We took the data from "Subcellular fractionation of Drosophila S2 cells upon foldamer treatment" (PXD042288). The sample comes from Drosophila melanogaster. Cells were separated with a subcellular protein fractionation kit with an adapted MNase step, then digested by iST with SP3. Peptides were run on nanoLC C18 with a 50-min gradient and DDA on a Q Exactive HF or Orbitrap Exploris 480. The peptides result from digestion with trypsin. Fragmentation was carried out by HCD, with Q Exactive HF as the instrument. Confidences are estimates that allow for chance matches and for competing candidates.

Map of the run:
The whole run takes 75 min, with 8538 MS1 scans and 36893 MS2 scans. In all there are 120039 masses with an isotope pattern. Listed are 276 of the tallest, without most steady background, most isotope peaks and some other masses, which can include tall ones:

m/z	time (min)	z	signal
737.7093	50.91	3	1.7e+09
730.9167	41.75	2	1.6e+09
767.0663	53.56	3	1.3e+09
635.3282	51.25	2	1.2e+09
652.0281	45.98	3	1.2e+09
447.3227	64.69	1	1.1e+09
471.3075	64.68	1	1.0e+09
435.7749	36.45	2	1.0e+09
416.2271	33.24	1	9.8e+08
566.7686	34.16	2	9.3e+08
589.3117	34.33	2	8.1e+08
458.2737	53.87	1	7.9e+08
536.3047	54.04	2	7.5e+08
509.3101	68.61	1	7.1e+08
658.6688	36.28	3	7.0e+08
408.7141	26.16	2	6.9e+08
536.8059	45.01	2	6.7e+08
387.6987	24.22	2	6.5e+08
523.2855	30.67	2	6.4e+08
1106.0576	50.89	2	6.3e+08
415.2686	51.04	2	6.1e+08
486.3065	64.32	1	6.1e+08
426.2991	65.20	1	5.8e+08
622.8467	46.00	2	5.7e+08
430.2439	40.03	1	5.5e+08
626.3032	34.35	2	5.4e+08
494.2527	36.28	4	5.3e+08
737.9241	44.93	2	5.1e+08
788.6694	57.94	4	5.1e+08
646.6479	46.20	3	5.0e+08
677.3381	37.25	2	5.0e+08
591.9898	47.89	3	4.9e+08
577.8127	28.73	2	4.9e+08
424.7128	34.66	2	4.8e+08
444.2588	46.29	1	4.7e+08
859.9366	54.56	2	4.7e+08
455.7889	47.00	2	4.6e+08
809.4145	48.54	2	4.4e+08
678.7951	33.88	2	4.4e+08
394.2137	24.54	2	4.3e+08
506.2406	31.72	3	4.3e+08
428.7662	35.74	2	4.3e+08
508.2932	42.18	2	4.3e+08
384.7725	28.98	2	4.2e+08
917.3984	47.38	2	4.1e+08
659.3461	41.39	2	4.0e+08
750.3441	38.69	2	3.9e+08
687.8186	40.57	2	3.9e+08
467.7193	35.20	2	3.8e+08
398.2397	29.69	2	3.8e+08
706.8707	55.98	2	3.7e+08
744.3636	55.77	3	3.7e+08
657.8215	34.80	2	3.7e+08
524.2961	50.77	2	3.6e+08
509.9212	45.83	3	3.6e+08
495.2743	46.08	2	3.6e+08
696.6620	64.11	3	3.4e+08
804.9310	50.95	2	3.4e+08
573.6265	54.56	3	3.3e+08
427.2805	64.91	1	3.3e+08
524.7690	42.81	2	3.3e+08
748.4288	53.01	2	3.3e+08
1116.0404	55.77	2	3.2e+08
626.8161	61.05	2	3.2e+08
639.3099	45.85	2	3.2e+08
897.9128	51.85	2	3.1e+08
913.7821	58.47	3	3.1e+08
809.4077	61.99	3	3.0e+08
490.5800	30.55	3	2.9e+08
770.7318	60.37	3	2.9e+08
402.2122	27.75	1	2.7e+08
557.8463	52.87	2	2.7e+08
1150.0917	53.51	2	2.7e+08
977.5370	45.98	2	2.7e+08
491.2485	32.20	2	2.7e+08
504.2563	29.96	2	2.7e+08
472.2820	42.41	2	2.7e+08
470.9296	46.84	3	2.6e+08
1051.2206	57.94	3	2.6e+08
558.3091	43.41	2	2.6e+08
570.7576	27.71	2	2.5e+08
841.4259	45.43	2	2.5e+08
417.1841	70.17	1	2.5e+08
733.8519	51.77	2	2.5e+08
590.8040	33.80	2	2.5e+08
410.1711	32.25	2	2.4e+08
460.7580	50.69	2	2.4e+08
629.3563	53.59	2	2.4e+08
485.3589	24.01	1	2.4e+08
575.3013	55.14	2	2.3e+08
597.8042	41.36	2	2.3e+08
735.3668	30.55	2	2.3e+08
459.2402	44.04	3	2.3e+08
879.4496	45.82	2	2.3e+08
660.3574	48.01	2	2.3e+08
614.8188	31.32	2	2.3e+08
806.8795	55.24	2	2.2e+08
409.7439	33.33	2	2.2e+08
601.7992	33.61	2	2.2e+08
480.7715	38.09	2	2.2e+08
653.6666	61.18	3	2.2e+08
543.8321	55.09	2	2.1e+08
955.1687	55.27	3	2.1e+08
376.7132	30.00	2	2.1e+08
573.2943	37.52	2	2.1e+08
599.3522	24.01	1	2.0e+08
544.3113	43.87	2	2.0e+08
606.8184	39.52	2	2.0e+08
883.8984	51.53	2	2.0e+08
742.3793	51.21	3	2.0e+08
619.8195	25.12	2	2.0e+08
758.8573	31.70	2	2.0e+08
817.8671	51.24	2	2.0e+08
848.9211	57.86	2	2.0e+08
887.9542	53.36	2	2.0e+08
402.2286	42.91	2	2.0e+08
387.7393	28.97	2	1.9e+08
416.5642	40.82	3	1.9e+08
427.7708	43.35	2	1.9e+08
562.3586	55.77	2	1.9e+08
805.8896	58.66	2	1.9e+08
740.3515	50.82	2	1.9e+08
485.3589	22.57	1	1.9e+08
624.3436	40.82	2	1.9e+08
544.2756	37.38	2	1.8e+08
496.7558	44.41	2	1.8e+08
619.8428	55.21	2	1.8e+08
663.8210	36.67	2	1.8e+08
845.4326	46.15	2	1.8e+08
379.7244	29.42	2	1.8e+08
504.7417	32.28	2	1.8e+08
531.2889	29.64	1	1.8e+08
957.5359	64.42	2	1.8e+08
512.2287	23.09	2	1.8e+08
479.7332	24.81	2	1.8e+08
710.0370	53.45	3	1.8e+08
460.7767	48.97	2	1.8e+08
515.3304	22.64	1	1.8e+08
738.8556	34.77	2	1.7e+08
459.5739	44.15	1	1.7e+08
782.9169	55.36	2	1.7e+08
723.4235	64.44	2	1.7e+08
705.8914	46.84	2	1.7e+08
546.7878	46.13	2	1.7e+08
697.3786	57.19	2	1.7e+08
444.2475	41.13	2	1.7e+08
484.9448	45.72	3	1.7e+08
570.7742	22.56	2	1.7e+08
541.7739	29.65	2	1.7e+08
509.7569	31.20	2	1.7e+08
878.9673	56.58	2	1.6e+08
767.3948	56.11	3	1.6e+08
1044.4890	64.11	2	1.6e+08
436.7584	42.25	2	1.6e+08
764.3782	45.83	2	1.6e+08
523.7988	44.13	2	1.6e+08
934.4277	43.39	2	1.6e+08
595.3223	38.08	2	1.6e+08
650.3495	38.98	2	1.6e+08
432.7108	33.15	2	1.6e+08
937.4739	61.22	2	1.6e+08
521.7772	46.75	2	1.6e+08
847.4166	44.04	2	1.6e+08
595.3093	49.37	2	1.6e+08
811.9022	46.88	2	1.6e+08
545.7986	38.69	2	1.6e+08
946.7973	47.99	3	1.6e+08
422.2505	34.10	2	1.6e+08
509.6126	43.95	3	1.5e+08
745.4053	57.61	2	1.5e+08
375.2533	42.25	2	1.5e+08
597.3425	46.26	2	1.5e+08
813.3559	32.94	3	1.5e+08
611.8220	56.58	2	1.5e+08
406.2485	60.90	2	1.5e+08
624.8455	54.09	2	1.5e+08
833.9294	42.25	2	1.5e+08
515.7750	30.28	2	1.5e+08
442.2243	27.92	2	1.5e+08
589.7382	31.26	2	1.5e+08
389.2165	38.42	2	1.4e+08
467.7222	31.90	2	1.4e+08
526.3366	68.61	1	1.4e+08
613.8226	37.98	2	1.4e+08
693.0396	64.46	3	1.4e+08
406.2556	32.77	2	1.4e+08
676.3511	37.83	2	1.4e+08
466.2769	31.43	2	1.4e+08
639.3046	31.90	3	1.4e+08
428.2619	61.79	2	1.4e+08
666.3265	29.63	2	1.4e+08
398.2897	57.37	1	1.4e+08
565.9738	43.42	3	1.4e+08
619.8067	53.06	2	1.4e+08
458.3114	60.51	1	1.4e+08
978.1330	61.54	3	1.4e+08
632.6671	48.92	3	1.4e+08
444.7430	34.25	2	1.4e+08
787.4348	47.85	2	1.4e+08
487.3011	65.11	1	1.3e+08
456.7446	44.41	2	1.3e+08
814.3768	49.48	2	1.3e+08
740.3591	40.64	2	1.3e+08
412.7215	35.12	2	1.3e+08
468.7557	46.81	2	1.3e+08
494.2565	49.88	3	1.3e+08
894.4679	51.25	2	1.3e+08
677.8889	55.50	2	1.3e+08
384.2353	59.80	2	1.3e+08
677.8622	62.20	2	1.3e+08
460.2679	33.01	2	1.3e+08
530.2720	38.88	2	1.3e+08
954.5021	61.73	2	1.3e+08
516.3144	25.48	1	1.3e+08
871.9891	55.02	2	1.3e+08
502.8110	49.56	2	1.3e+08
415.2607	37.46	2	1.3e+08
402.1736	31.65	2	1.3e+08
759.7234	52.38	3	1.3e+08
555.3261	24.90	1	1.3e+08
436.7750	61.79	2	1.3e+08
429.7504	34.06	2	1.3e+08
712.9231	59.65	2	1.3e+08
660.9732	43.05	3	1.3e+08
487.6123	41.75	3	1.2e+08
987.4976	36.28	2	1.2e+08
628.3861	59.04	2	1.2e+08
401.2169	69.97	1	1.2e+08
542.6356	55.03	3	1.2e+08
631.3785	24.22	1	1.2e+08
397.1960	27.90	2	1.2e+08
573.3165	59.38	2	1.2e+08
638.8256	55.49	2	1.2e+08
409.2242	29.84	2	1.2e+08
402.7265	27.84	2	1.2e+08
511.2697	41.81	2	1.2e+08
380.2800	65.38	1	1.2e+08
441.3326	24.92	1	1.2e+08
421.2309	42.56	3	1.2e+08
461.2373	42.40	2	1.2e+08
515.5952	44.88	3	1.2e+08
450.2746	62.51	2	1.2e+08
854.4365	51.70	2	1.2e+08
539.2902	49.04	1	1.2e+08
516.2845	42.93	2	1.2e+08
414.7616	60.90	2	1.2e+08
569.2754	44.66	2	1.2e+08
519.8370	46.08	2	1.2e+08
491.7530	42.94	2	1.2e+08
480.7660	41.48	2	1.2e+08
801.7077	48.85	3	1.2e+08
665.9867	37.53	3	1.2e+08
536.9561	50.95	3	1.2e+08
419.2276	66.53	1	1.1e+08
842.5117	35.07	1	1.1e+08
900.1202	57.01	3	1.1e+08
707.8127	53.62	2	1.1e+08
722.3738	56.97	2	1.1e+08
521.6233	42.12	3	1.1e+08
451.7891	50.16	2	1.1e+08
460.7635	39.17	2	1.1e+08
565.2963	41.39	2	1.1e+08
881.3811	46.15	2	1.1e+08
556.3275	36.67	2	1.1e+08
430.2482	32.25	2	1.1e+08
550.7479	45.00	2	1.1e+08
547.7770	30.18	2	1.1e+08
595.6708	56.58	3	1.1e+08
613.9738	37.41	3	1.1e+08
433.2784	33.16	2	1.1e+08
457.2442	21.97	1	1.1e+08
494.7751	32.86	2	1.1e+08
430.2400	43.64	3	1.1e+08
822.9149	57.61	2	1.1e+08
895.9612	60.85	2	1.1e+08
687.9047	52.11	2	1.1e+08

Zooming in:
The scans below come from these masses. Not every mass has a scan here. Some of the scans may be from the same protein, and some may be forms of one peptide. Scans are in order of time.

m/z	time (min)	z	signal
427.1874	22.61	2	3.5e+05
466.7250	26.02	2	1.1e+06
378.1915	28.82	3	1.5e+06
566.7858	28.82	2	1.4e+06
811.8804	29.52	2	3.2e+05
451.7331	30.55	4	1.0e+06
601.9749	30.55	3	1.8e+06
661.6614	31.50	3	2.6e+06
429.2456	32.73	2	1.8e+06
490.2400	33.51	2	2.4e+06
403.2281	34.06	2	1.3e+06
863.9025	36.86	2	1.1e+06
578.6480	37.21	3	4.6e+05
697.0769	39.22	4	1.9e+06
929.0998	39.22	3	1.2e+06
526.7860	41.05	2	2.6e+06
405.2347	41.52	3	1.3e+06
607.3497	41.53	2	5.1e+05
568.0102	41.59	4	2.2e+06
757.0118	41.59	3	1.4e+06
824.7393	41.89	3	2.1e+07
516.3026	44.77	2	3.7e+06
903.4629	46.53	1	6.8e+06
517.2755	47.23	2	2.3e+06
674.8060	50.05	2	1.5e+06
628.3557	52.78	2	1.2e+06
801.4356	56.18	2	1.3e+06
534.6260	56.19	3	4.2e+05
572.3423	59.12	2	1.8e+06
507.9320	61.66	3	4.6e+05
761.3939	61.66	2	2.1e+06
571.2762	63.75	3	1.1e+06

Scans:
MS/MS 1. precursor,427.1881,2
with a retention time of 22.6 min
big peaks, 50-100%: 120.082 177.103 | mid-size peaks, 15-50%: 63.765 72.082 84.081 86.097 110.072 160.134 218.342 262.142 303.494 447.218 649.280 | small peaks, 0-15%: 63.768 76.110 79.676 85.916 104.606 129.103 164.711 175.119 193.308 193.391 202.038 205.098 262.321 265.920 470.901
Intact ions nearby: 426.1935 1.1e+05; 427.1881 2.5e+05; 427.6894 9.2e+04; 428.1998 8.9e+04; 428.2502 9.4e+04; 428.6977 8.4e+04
Labelled peaks: 84.081 is K-NH3 immonium, 120.082 is F immonium, 129.103 is y1-H2O+, 177.103 is a2+, 205.098 is b2+, 262.142 is y2+, 447.218 is y4+, 649.280 is y6+
Possible peptides: {"GFSDNADK": 0.90}
Protein: Karst, isoform E (kst, A8JNJ6)

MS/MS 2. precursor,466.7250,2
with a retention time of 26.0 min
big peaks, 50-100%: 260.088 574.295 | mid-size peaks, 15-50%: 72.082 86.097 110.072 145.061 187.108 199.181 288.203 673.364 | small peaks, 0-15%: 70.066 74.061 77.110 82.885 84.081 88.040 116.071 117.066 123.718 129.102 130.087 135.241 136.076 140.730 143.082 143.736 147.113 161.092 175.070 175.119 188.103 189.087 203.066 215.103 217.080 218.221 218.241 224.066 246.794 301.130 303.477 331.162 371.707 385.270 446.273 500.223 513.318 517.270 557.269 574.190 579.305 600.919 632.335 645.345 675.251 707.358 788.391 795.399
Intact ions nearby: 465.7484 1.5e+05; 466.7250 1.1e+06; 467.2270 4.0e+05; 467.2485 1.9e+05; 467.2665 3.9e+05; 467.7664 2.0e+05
Labelled peaks: 72.082 is V immonium, 86.097 is L/I immonium, 88.040 is D immonium, 117.066 is a2+, 145.061 is b2+, 175.119 is y1+, 187.108 is int. DV-CO, 215.103 is int. DV, 260.088 is b3+, 288.203 is y2+, 517.270 is y4+, 557.269 is y5-NH3+, 574.295 is y5+, 673.364 is y6+, 788.391 is y7+
Possible peptides: {"SGDVGNDLR": 0.99}
Protein: Karst, isoform E (kst, A8JNJ6)

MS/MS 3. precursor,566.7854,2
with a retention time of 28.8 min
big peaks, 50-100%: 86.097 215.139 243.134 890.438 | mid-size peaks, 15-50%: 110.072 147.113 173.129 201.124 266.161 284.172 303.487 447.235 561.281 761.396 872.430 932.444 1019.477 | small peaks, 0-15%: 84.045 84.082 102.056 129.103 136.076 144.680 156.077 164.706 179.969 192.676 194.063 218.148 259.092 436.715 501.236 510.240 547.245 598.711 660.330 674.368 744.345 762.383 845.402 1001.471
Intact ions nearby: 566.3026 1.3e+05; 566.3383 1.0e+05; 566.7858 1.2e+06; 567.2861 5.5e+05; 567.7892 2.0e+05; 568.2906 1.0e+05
Labelled peaks: 84.045 is E-H2O immonium, 84.082 is K-NH3 immonium, 86.097 is L/I immonium, 102.056 is E immonium, 110.072 is H immonium, 129.103 is y1-H2O+, 136.076 is Y immonium, 147.113 is y1+, 173.129 is int. SL-CO, 201.124 is int. SL, 215.139 is a2+, 243.134 is b2+, 259.092 is int. EE, 266.161 is y2-H2O+, 284.172 is y2+, 436.715 is y7-H2O++, 447.235 is y3+, 501.236 is y8-H2O++, 510.240 is y8++, 561.281 is y4+, 674.368 is y5+, 761.396 is y6+, 872.430 is y7-H2O+, 890.438 is y7+, 1001.471 is y8-H2O+, 1019.477 is y8+
Possible peptides: {"LEESLNYHK": 0.99}
Protein: Karst, isoform E (kst, A8JNJ6)

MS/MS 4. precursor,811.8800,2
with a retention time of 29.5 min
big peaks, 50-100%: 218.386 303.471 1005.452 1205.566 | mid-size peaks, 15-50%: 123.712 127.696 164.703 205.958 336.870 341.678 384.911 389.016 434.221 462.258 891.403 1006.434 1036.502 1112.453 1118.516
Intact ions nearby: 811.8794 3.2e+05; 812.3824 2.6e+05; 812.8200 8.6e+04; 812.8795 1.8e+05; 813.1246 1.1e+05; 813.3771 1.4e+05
Labelled peaks: 462.258 is y4+, 891.403 is y8+, 1005.452 is y9+, 1118.516 is y10+, 1205.566 is y11+
Possible peptides: {"TSTQSINENADSVEK": 0.90}
Protein: Karst, isoform E (kst, A8JNJ6)

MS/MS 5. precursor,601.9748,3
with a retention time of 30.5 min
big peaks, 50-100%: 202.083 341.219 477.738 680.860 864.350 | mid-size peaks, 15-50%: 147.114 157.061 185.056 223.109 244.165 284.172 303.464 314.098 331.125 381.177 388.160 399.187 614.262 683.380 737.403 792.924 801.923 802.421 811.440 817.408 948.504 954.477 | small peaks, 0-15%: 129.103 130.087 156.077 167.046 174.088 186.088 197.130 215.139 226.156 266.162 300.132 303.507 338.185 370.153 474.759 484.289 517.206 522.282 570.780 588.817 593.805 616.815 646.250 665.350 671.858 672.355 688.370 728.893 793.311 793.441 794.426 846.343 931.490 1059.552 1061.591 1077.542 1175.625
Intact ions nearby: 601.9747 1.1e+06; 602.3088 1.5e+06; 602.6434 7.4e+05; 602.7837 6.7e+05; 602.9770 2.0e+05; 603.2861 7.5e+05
Labelled peaks: 129.103 is y1-H2O+, 130.087 is y1-NH3+, 147.114 is y1+, 174.088 is a2+, 185.056 is b2-NH3+, 186.088 is int. GQ, 202.083 is b2+, 266.162 is y2-H2O+, 284.172 is y2+, 300.132 is int. GQN, 314.098 is b3-NH3+, 331.125 is b3+, 338.185 is int. SLH, 474.759 is y8++, 484.289 is y4+, 671.858 is y12-H2O++, 672.355 is y12-NH3++, 680.860 is y12++, 683.380 is y6+, 728.893 is y13-NH3++, 737.403 is y13++, 792.924 is y14-H2O++, 793.441 is y7-H2O+, 794.426 is y7-NH3+, 801.923 is y14++, 802.421 is y14++ isotope, 811.440 is y7+, 931.490 is y8-NH3+, 948.504 is y8+, 1061.591 is y9+, 1175.625 is y10+
Possible peptides: {"SNELGQNLHQAQSLHK": 0.99}
Protein: Karst, isoform E (kst, A8JNJ6)
Another precursor seems to contribute: SYHEEFAPPK (2+, m/z 602.79): 244.165 is y2+, 341.219 is y3+, 388.160 is b3+, 517.206 is b4+, 646.250 is b5+, 688.370 is y6+, 817.408 is y7+, 864.350 is b7+

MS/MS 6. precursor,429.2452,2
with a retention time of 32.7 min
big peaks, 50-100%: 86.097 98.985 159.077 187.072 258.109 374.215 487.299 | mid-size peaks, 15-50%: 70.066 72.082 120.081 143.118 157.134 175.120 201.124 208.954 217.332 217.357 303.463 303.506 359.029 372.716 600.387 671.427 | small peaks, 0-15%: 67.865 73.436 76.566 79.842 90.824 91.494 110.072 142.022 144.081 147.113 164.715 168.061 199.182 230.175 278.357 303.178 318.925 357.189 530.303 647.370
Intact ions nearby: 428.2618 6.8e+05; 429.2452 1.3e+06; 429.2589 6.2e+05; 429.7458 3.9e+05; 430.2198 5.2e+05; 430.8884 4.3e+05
Labelled peaks: 86.097 is L/I immonium, 159.077 is a2+, 175.120 is y1+, 187.072 is b2+, 258.109 is b3+, 303.178 is y2+, 357.189 is y3-NH3+, 374.215 is y3+, 487.299 is y4+, 600.387 is y5+, 671.427 is y6+
Possible peptides: {"DAALLAQR": 0.99}
Protein: Karst, isoform E (kst, A8JNJ6)

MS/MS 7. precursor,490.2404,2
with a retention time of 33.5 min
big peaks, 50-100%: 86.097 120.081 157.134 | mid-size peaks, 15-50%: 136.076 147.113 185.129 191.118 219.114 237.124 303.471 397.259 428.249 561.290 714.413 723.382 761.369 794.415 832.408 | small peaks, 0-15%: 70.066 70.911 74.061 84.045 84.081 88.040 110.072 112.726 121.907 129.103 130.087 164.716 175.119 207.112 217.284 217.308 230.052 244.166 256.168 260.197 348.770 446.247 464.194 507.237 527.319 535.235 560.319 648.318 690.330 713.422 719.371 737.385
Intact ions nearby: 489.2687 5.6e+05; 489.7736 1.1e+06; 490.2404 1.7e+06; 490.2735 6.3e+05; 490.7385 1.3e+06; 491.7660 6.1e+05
Labelled peaks: 84.045 is E-H2O immonium, 84.081 is K-NH3 immonium, 86.097 is L/I immonium, 88.040 is D immonium, 120.081 is F immonium, 129.103 is y1-H2O+, 130.087 is y1-NH3+, 147.113 is y1+, 191.118 is a2+, 219.114 is b2+, 260.197 is y2+, 561.290 is y5+, 690.330 is y6+, 761.369 is y7+, 832.408 is y8+
Possible peptides: {"FAAEADDLK": 0.99}
Protein: Karst, isoform E (kst, A8JNJ6)

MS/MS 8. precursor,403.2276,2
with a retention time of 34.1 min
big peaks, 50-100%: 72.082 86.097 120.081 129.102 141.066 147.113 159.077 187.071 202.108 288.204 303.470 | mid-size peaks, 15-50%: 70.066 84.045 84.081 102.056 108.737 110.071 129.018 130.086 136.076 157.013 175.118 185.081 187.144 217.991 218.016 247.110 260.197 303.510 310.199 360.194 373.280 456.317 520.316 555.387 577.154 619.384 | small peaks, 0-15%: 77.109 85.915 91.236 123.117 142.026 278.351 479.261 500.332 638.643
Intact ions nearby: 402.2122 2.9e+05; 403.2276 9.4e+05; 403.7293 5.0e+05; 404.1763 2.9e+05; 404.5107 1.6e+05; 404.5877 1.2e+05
Labelled peaks: 72.082 is V immonium, 84.045 is E-H2O immonium, 84.081 is K-NH3 immonium, 86.097 is L/I immonium, 102.056 is E immonium, 129.102 is y1-H2O+, 130.086 is y1-NH3+, 147.113 is y1+, 159.077 is a2+, 187.071 is b2+, 260.197 is y2+, 310.199 is y5++, 360.194 is int. VM[+15.9949]L, 373.280 is y3+, 456.317 is y4-CH4SO+, 520.316 is y4+, 555.387 is y5-CH4SO+, 619.384 is y5+
Possible peptides: {"GEVM[+15.9949]LLK": 0.90}
Protein: Karst, isoform E (kst, A8JNJ6)

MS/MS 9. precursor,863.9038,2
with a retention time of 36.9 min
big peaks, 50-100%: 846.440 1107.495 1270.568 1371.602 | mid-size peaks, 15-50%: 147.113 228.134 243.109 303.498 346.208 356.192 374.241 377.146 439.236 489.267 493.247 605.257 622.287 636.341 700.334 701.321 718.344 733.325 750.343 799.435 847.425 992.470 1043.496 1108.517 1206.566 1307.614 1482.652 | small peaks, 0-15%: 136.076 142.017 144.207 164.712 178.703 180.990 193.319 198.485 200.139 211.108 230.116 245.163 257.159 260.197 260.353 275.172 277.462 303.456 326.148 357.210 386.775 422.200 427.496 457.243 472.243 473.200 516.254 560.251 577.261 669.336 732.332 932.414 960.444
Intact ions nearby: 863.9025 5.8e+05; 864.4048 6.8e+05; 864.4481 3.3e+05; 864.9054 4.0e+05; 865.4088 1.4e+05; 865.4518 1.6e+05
Labelled peaks: 136.076 is Y immonium, 147.113 is y1+, 200.139 is a2+, 211.108 is b2-NH3+, 228.134 is b2+, 230.116 is int. QT, 243.109 is int. NQ, 257.159 is y2-H2O+, 275.172 is y2+, 346.208 is y3+, 356.192 is b3+, 439.236 is b4-H2O+, 457.243 is b4+, 493.247 is y4+, 605.257 is y5-NH3+, 622.287 is y5+, 732.332 is y6-H2O+, 733.325 is y6-NH3+, 750.343 is y6+, 799.435 is y7-CH4SO+, 960.444 is b8-NH3+, 992.470 is y8+, 1043.496 is y9-CH4SO+, 1107.495 is y9+, 1206.566 is y10-CH4SO+, 1270.568 is y10+, 1307.614 is y11-CH4SO+, 1371.602 is y11+, 1482.652 is y12-NH3+
Possible peptides: {"INQTYDELQEM[+15.9949]AQK": 0.99}
Protein: Karst, isoform E (kst, A8JNJ6)

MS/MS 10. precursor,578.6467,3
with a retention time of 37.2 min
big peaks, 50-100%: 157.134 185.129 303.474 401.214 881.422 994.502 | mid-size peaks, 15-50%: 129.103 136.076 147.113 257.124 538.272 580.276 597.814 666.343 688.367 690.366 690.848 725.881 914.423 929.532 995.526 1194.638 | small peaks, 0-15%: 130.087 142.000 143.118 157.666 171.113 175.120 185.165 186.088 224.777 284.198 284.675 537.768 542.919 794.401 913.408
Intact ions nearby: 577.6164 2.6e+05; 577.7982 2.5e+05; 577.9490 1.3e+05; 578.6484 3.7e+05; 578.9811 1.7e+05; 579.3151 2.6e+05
Labelled peaks: 143.118 is int. VA-CO, 157.134 is a2+, 171.113 is int. VA, 175.120 is y1+, 185.129 is b2+, 186.088 is int. GQ, 257.124 is int. QQ, 284.198 is b3+, 401.214 is y3+, 538.272 is y4+, 597.814 is y10++, 666.343 is y5+, 690.366 is y12++, 725.881 is y13++, 794.401 is y6+, 881.422 is y7+, 994.502 is y8+, 1194.638 is y10+
Possible peptides: {"ALVAGQSLISQQHPER": 0.99}
Protein: Karst, isoform E (kst, A8JNJ6)

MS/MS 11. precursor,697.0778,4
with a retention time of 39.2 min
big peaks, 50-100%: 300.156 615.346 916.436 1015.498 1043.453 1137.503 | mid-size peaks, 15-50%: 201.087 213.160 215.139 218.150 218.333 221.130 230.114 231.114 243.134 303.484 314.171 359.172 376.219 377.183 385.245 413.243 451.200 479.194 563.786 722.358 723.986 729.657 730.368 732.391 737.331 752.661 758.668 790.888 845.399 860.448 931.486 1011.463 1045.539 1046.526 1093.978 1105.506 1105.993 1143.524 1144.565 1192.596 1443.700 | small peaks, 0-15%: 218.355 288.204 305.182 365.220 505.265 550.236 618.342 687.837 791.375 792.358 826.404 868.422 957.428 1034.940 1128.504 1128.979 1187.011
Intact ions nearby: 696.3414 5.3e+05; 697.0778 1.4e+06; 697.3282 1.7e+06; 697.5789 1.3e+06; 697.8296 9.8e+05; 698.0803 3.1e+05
Labelled peaks: 230.114 is int. AGT, 300.156 is b3+, 305.182 is y3+, 314.171 is int. AEL, 376.219 is y4+, 385.245 is a4+, 413.243 is b4+, 505.265 is y5+, 618.342 is y6+, 722.358 is y14++, 729.657 is y21+++, 732.391 is y7+, 758.668 is y22+++, 790.888 is y15++, 826.404 is y16++, 860.448 is y8+, 931.486 is y9+, 957.428 is y18++, 1011.463 is y20-CH4SO++, 1034.940 is y20-NH3++, 1043.453 is y20++, 1045.539 is y10+, 1093.978 is y21++, 1128.504 is y22-H2O++, 1128.979 is y22-NH3++, 1137.503 is y22++, 1187.011 is y23++, 1192.596 is y11+, 1443.700 is y14+
Possible peptides: {"VAELVSTGDDM[+15.9949]AHGGHFNAQNIEAGTK": 0.99}
Protein: Karst, isoform E (kst, A8JNJ6)

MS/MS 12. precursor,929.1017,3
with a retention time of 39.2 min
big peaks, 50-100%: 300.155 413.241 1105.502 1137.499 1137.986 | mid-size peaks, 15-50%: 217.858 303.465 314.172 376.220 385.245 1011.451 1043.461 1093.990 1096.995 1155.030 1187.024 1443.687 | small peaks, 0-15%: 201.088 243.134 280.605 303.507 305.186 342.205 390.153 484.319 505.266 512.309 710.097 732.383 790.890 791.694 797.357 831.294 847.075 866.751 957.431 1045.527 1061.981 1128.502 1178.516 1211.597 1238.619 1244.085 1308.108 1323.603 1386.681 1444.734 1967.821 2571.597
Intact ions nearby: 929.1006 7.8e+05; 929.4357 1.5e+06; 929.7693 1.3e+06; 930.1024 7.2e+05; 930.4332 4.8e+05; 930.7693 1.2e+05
The same neutral mass as scan 11, at another charge and at about the same time. Shared peaks include that scan's y10+, y14+, y15++, y18++, y20++, y21++, y22++ and y23++.
Labelled peaks: 201.088 is int. AE, 243.134 is int. EL, 300.155 is b3+, 305.186 is y3+, 314.172 is int. AEL, 342.205 is int. ELV, 376.220 is y4+, 385.245 is a4+, 413.241 is b4+, 505.266 is y5+, 512.309 is b5+, 732.383 is y7+, 790.890 is y15++, 797.357 is b16++, 957.431 is y18++, 1043.461 is y20++, 1045.527 is y10+, 1061.981 is y21-CH4SO++, 1093.990 is y21++, 1105.502 is y22-CH4SO++, 1128.502 is y22-H2O++, 1137.499 is y22++, 1155.030 is y23-CH4SO++, 1178.516 is y23-NH3++, 1187.024 is y23++, 1308.108 is y25++, 1386.681 is y13+, 1443.687 is y14+
Possible peptides: {"VAELVSTGDDM[+15.9949]AHGGHFNAQNIEAGTK": 0.99}
Protein: Karst, isoform E (kst, A8JNJ6)

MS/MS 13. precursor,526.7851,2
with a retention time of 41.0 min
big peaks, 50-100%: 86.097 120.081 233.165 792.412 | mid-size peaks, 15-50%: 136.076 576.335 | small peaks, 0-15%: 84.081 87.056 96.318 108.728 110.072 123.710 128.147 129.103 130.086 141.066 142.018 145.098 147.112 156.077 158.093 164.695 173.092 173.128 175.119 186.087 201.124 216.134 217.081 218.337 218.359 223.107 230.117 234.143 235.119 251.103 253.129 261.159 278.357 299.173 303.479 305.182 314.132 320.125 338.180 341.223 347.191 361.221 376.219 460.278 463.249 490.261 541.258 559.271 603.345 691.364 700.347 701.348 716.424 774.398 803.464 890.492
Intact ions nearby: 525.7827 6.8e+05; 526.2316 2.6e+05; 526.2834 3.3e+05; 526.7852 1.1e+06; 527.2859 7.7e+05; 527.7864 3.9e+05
Labelled peaks: 84.081 is K-NH3 immonium, 86.097 is L/I immonium, 120.081 is F immonium, 129.103 is y1-H2O+, 130.086 is y1-NH3+, 147.112 is y1+, 173.128 is int. LS-CO, 201.124 is int. LS, 216.134 is y2-H2O+, 217.081 is int. TD, 233.165 is a2+, 234.143 is y2+, 261.159 is b2+, 305.182 is y3+, 376.219 is y4+, 463.249 is y5+, 576.335 is y6+, 691.364 is y7+, 774.398 is y8-H2O+, 792.412 is y8+
Possible peptides: {"FITDLSAASK": 0.99}
Protein: Karst, isoform E (kst, A8JNJ6)

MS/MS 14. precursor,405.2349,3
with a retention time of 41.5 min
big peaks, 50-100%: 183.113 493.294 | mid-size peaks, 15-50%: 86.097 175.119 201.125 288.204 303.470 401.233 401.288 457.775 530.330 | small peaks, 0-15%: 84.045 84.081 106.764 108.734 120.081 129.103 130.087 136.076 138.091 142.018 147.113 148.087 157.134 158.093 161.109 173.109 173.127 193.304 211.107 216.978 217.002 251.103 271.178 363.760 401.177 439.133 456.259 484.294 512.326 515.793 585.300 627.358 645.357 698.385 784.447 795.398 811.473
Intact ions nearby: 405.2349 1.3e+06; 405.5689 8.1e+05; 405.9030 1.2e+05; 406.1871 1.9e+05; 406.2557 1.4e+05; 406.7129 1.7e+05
Labelled peaks: 84.045 is E-H2O immonium, 86.097 is L/I immonium, 158.093 is y1-NH3+, 175.119 is y1+, 201.125 is a2+, 211.107 is b2-H2O+, 271.178 is y2-NH3+, 288.204 is y2+, 401.177 is int. RDE, 401.233 is y6++, 401.288 is y3+, 456.259 is int. ALRD, 457.775 is y7++, 484.294 is y8-H2O++, 493.294 is y8++, 530.330 is y4+, 645.357 is y5+, 795.398 is b7-H2O+
Possible peptides: {"EVALRDELLR": 0.99}
Protein: Karst, isoform E (kst, A8JNJ6)

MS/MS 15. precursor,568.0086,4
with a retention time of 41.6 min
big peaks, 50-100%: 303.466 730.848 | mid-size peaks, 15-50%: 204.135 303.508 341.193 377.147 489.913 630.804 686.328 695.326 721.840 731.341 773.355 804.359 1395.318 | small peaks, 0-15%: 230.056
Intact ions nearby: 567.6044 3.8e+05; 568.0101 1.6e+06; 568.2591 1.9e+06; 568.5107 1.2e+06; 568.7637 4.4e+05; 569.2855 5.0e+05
Labelled peaks: 204.135 is y2+, 341.193 is y3+, 377.147 is b3+, 630.804 is y10++, 695.326 is y11++, 721.840 is y12-H2O++, 730.848 is y12++, 804.359 is y13++
Possible peptides: {"FNDLTAM[+15.9949]AEELDRENYHGK": 0.90}
Protein: Karst, isoform E (kst, A8JNJ6)

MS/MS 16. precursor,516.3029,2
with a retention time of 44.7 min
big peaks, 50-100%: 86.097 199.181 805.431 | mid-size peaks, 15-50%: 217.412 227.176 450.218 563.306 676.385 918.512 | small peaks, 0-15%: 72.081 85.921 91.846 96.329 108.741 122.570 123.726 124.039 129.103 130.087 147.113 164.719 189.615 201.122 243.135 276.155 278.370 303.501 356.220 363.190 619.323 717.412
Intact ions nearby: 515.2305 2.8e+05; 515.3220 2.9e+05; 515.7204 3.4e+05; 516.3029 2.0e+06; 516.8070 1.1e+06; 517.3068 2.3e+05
Labelled peaks: 86.097 is L/I immonium, 129.103 is y1-H2O+, 130.087 is y1-NH3+, 147.113 is y1+, 199.181 is a2+, 201.122 is int. IS, 227.176 is b2+, 243.135 is int. LE, 276.155 is y2+, 356.220 is b3+, 363.190 is y3+, 450.218 is y4+, 563.306 is y5+, 676.385 is y6+, 805.431 is y7+, 918.512 is y8+
Possible peptides: {"LLEIISSEK": 0.99}
Protein: Karst, isoform E (kst, A8JNJ6)

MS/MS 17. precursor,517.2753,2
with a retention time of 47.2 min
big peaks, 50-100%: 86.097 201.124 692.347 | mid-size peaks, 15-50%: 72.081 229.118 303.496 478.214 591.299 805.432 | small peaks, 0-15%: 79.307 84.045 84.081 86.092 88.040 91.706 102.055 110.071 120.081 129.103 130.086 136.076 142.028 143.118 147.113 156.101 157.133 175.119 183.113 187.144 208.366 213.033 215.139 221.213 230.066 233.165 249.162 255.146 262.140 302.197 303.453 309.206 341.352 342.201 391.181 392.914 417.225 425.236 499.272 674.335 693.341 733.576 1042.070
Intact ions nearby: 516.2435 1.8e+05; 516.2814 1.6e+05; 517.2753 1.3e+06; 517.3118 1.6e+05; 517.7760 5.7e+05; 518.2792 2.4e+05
Labelled peaks: 84.045 is E-H2O immonium, 84.081 is K-NH3 immonium, 86.097 is L/I immonium, 88.040 is a1+, 102.055 is E immonium, 129.103 is y1-H2O+, 130.086 is y1-NH3+, 147.113 is y1+, 187.144 is int. LT-CO, 201.124 is a2+, 215.139 is int. LT, 229.118 is b2+, 262.140 is y2+, 342.201 is b3+, 391.181 is y3+, 425.236 is b4-H2O+, 478.214 is y4+, 591.299 is y5+, 674.335 is y6-H2O+, 692.347 is y6+, 805.432 is y7+
Possible peptides: {"DLLTLSEDK": 0.99}
Protein: Karst, isoform E (kst, A8JNJ6)

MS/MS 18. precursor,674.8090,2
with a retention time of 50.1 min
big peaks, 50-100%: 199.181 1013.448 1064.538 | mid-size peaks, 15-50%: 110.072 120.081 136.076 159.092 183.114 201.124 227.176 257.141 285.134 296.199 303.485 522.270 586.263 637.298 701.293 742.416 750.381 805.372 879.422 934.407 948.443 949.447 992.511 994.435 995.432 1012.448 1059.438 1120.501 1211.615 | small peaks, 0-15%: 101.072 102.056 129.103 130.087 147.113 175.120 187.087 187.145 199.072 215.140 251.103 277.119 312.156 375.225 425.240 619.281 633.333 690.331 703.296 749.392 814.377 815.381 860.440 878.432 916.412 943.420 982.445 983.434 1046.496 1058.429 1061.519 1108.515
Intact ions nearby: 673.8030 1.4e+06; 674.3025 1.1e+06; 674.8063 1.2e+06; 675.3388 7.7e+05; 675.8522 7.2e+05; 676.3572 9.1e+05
Labelled peaks: 102.056 is a1+, 129.103 is y1-H2O+, 130.087 is y1-NH3+, 147.113 is y1+, 159.092 is W immonium, 201.124 is a2+, 375.225 is y3+, 805.372 is y6+, 916.412 is y7-H2O+, 1120.501 is y8+
Possible peptides: {"EVWEDEWVEK": 0.90}
Protein: Karst, isoform E (kst, A8JNJ6)

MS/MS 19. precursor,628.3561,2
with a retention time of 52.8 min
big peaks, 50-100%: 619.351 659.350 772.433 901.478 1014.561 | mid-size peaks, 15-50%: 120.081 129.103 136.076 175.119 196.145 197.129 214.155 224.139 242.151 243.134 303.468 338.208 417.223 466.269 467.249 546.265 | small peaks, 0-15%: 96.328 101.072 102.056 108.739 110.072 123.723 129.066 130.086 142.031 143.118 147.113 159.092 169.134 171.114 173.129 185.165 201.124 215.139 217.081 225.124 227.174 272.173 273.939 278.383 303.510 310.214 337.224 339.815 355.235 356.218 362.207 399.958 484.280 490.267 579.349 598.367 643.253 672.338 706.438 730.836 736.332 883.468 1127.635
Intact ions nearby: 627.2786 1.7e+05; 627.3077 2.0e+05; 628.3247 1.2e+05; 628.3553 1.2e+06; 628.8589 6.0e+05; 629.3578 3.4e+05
Labelled peaks: 101.072 is a1+, 102.056 is E immonium, 175.119 is y1+, 214.155 is a2+, 215.139 is int. LE-CO, 224.139 is b2-H2O+, 225.124 is b2-NH3+, 227.174 is int. LL, 242.151 is b2+, 243.134 is int. LE, 337.224 is b3-H2O+, 338.208 is b3-NH3+, 355.235 is b3+, 356.218 is int. LLE, 417.223 is y3+, 466.269 is b4-H2O+, 467.249 is b4-NH3+, 484.280 is b4+, 546.265 is y4+, 579.349 is b5-H2O+, 619.351 is parent-H2O++, 659.350 is y5+, 772.433 is y6+, 883.468 is y7-H2O+, 901.478 is y7+, 1014.561 is y8+
Possible peptides: {"QLLELLENQR": 0.99}
Protein: Karst, isoform E (kst, A8JNJ6)

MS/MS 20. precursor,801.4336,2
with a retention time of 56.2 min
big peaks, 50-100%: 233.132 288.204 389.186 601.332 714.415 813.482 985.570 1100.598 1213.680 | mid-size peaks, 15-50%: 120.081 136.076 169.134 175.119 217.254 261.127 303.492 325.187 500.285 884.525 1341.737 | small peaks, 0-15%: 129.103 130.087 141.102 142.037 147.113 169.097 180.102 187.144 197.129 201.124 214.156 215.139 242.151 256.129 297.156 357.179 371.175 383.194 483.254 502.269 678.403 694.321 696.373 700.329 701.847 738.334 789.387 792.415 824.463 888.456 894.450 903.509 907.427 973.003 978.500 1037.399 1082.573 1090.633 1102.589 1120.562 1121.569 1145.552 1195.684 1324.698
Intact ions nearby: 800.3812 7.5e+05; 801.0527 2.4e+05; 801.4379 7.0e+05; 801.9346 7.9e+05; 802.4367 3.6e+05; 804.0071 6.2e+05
Labelled peaks: 175.119 is y1+, 187.144 is int. IT-CO, 197.129 is b2-CH4SO+, 214.156 is int. LQ-CO, 215.139 is int. IT, 233.132 is a2+, 242.151 is int. LQ, 261.127 is b2+, 288.204 is y2+, 325.187 is b3-CH4SO+, 357.179 is int. QLD, 371.175 is b3-H2O+, 389.186 is b3+, 483.254 is y4-NH3+, 500.285 is y4+, 502.269 is b4+, 601.332 is y5+, 700.329 is b6-H2O+, 714.415 is y6+, 789.387 is b7+, 813.482 is y7+, 884.525 is y8+, 888.456 is b8+, 985.570 is y9+, 1100.598 is y10+, 1102.589 is b10+, 1213.680 is y11+, 1341.737 is y12+
Possible peptides: {"M[+15.9949]LQLDTAVITPDLR": 0.99}
Protein: Karst, isoform E (kst, A8JNJ6)

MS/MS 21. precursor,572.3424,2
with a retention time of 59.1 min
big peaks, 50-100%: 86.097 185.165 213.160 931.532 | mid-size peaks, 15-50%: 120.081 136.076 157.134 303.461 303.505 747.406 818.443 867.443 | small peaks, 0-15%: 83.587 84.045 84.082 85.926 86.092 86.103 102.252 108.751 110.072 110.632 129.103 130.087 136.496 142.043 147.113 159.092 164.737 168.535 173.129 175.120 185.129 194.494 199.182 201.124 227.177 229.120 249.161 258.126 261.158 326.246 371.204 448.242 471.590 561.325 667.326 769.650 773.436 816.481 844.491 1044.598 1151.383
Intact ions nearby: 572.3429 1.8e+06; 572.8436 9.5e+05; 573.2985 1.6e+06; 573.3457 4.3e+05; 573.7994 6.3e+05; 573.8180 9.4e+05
Labelled peaks: 84.082 is K-NH3 immonium, 86.097 is L/I immonium, 129.103 is y1-H2O+, 130.087 is y1-NH3+, 147.113 is y1+, 157.134 is int. LA-CO, 159.092 is W immonium, 185.129 is int. LA, 185.165 is a2+, 199.182 is int. LL-CO, 201.124 is int. ID-CO, 213.160 is b2+, 227.177 is int. LL, 229.120 is int. ID, 258.126 is int. AW, 326.246 is b3+, 448.242 is y4+, 561.325 is y5+, 747.406 is y6+, 818.443 is y7+, 931.532 is y8+
Possible peptides: {"VLLAWIDSVK": 0.99}
Protein: Karst, isoform E (kst, A8JNJ6)

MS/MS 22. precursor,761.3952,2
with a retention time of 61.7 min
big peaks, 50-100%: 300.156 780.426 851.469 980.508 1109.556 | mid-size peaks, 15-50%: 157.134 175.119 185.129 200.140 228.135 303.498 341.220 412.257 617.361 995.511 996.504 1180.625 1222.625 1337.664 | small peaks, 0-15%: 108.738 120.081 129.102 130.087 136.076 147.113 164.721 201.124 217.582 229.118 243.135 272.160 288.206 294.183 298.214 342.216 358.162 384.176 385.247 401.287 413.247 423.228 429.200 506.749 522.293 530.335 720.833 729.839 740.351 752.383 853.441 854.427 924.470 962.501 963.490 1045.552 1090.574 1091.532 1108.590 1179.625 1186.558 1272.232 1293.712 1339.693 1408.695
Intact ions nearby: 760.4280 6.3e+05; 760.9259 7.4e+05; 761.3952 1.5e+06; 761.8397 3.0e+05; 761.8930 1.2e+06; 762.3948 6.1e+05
Labelled peaks: 136.076 is Y immonium, 157.134 is a2+, 175.119 is y1+, 185.129 is b2+, 201.124 is int. DL-CO, 229.118 is int. DL, 243.135 is int. LE, 272.160 is a3+, 288.206 is y2+, 300.156 is b3+, 358.162 is int. DLE, 385.247 is a4+, 401.287 is y3+, 413.247 is b4+, 429.200 is int. ADLE, 530.335 is y4+, 617.361 is y5+, 752.383 is parent-H2O++, 780.426 is y6+, 851.469 is y7+, 962.501 is y8-H2O+, 963.490 is y8-NH3+, 980.508 is y8+, 1091.532 is y9-H2O+, 1109.556 is y9+, 1222.625 is y10+, 1337.664 is y11+, 1408.695 is y12+
Possible peptides: {"LADLEEAYSELLR": 0.99}
Protein: Karst, isoform E (kst, A8JNJ6)
Another precursor seems to contribute: NLLAIAATTEVEFK (2+, m/z 760.42): 147.113 is y1+, 228.135 is b2+, 294.183 is y2+, 341.220 is b3+, 412.257 is b4+, 423.228 is y3+, 522.293 is y4+, 924.470 is y8+, 995.511 is y9+, 1108.590 is y10+, 1179.625 is y11+

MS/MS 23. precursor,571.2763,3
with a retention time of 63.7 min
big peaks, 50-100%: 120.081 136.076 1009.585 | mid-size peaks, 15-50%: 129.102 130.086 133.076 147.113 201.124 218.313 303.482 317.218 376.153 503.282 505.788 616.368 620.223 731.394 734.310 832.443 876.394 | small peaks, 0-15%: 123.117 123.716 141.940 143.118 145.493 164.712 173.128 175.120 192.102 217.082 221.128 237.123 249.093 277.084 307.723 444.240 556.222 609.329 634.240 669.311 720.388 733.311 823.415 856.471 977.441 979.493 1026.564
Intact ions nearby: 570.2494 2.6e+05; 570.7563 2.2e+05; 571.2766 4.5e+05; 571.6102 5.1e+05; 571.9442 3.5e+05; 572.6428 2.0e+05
Labelled peaks: 120.081 is F immonium, 129.102 is y1-H2O+, 130.086 is y1-NH3+, 147.113 is y1+, 217.082 is int. TD, 249.093 is a2+, 277.084 is b2+, 317.218 is y3+, 376.153 is b3+, 503.282 is y5+, 556.222 is b5-CH4SO+, 616.368 is y6+, 620.223 is b5+, 669.311 is b6-CH4SO+, 731.394 is y7+, 733.311 is b6+, 832.443 is y8+
Possible peptides: {"M[+15.9949]EVEDLFTDLADGIK": 0.99}
Protein: Karst, isoform E (kst, A8JNJ6)

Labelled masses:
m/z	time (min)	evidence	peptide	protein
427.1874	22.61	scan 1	GFSDNADK	kst
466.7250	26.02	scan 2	SGDVGNDLR	kst
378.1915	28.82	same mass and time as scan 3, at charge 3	LEESLNYHK	kst
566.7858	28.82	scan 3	LEESLNYHK	kst
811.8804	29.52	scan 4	TSTQSINENADSVEK	kst
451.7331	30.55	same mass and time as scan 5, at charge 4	SNELGQNLHQAQSLHK	kst
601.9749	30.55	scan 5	SNELGQNLHQAQSLHK	kst
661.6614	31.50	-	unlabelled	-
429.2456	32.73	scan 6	DAALLAQR	kst
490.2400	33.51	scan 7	FAAEADDLK	kst
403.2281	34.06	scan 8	GEVM[+15.9949]LLK	kst
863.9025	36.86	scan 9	INQTYDELQEM[+15.9949]AQK	kst
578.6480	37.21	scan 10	ALVAGQSLISQQHPER	kst
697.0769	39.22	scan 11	VAELVSTGDDM[+15.9949]AHGGHFNAQNIEAGTK	kst
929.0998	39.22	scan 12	VAELVSTGDDM[+15.9949]AHGGHFNAQNIEAGTK	kst
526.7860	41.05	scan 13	FITDLSAASK	kst
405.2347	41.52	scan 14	EVALRDELLR	kst
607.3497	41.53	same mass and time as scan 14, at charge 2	EVALRDELLR	kst
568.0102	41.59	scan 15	FNDLTAM[+15.9949]AEELDRENYHGK	kst
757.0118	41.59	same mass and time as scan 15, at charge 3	FNDLTAM[+15.9949]AEELDRENYHGK	kst
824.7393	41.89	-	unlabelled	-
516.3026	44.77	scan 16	LLEIISSEK	kst
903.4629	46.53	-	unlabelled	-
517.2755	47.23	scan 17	DLLTLSEDK	kst
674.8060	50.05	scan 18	EVWEDEWVEK	kst
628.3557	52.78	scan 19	QLLELLENQR	kst
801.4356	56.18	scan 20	M[+15.9949]LQLDTAVITPDLR	kst
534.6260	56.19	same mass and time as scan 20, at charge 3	M[+15.9949]LQLDTAVITPDLR	kst
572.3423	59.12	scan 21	VLLAWIDSVK	kst
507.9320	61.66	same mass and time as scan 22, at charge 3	LADLEEAYSELLR	kst
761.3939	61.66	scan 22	LADLEEAYSELLR	kst
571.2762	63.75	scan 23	M[+15.9949]EVEDLFTDLADGIK	kst

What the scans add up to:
- Scans 1, 2, 3, 4, 5, 6, 7, 8, 9, 10, 11, 12, 13, 14, 15, 16, 17, 18, 19, 20, 21, 22 and 23: 22 peptides of Karst, isoform E (kst, A8JNJ6). These scans cover residues 94-108, 112-120, 432-441, 500-518, 534-543, 623-643, 863-872, 903-909, 988-1002, 1007-1020, 1070-1079, 1151-1164, 1248-1257, 1400-1407, 1453-1461, 1536-1544, 1577-1585, 1608-1634, 1654-1662, 1683-1698 and 1717-1732 of its 4337 residues.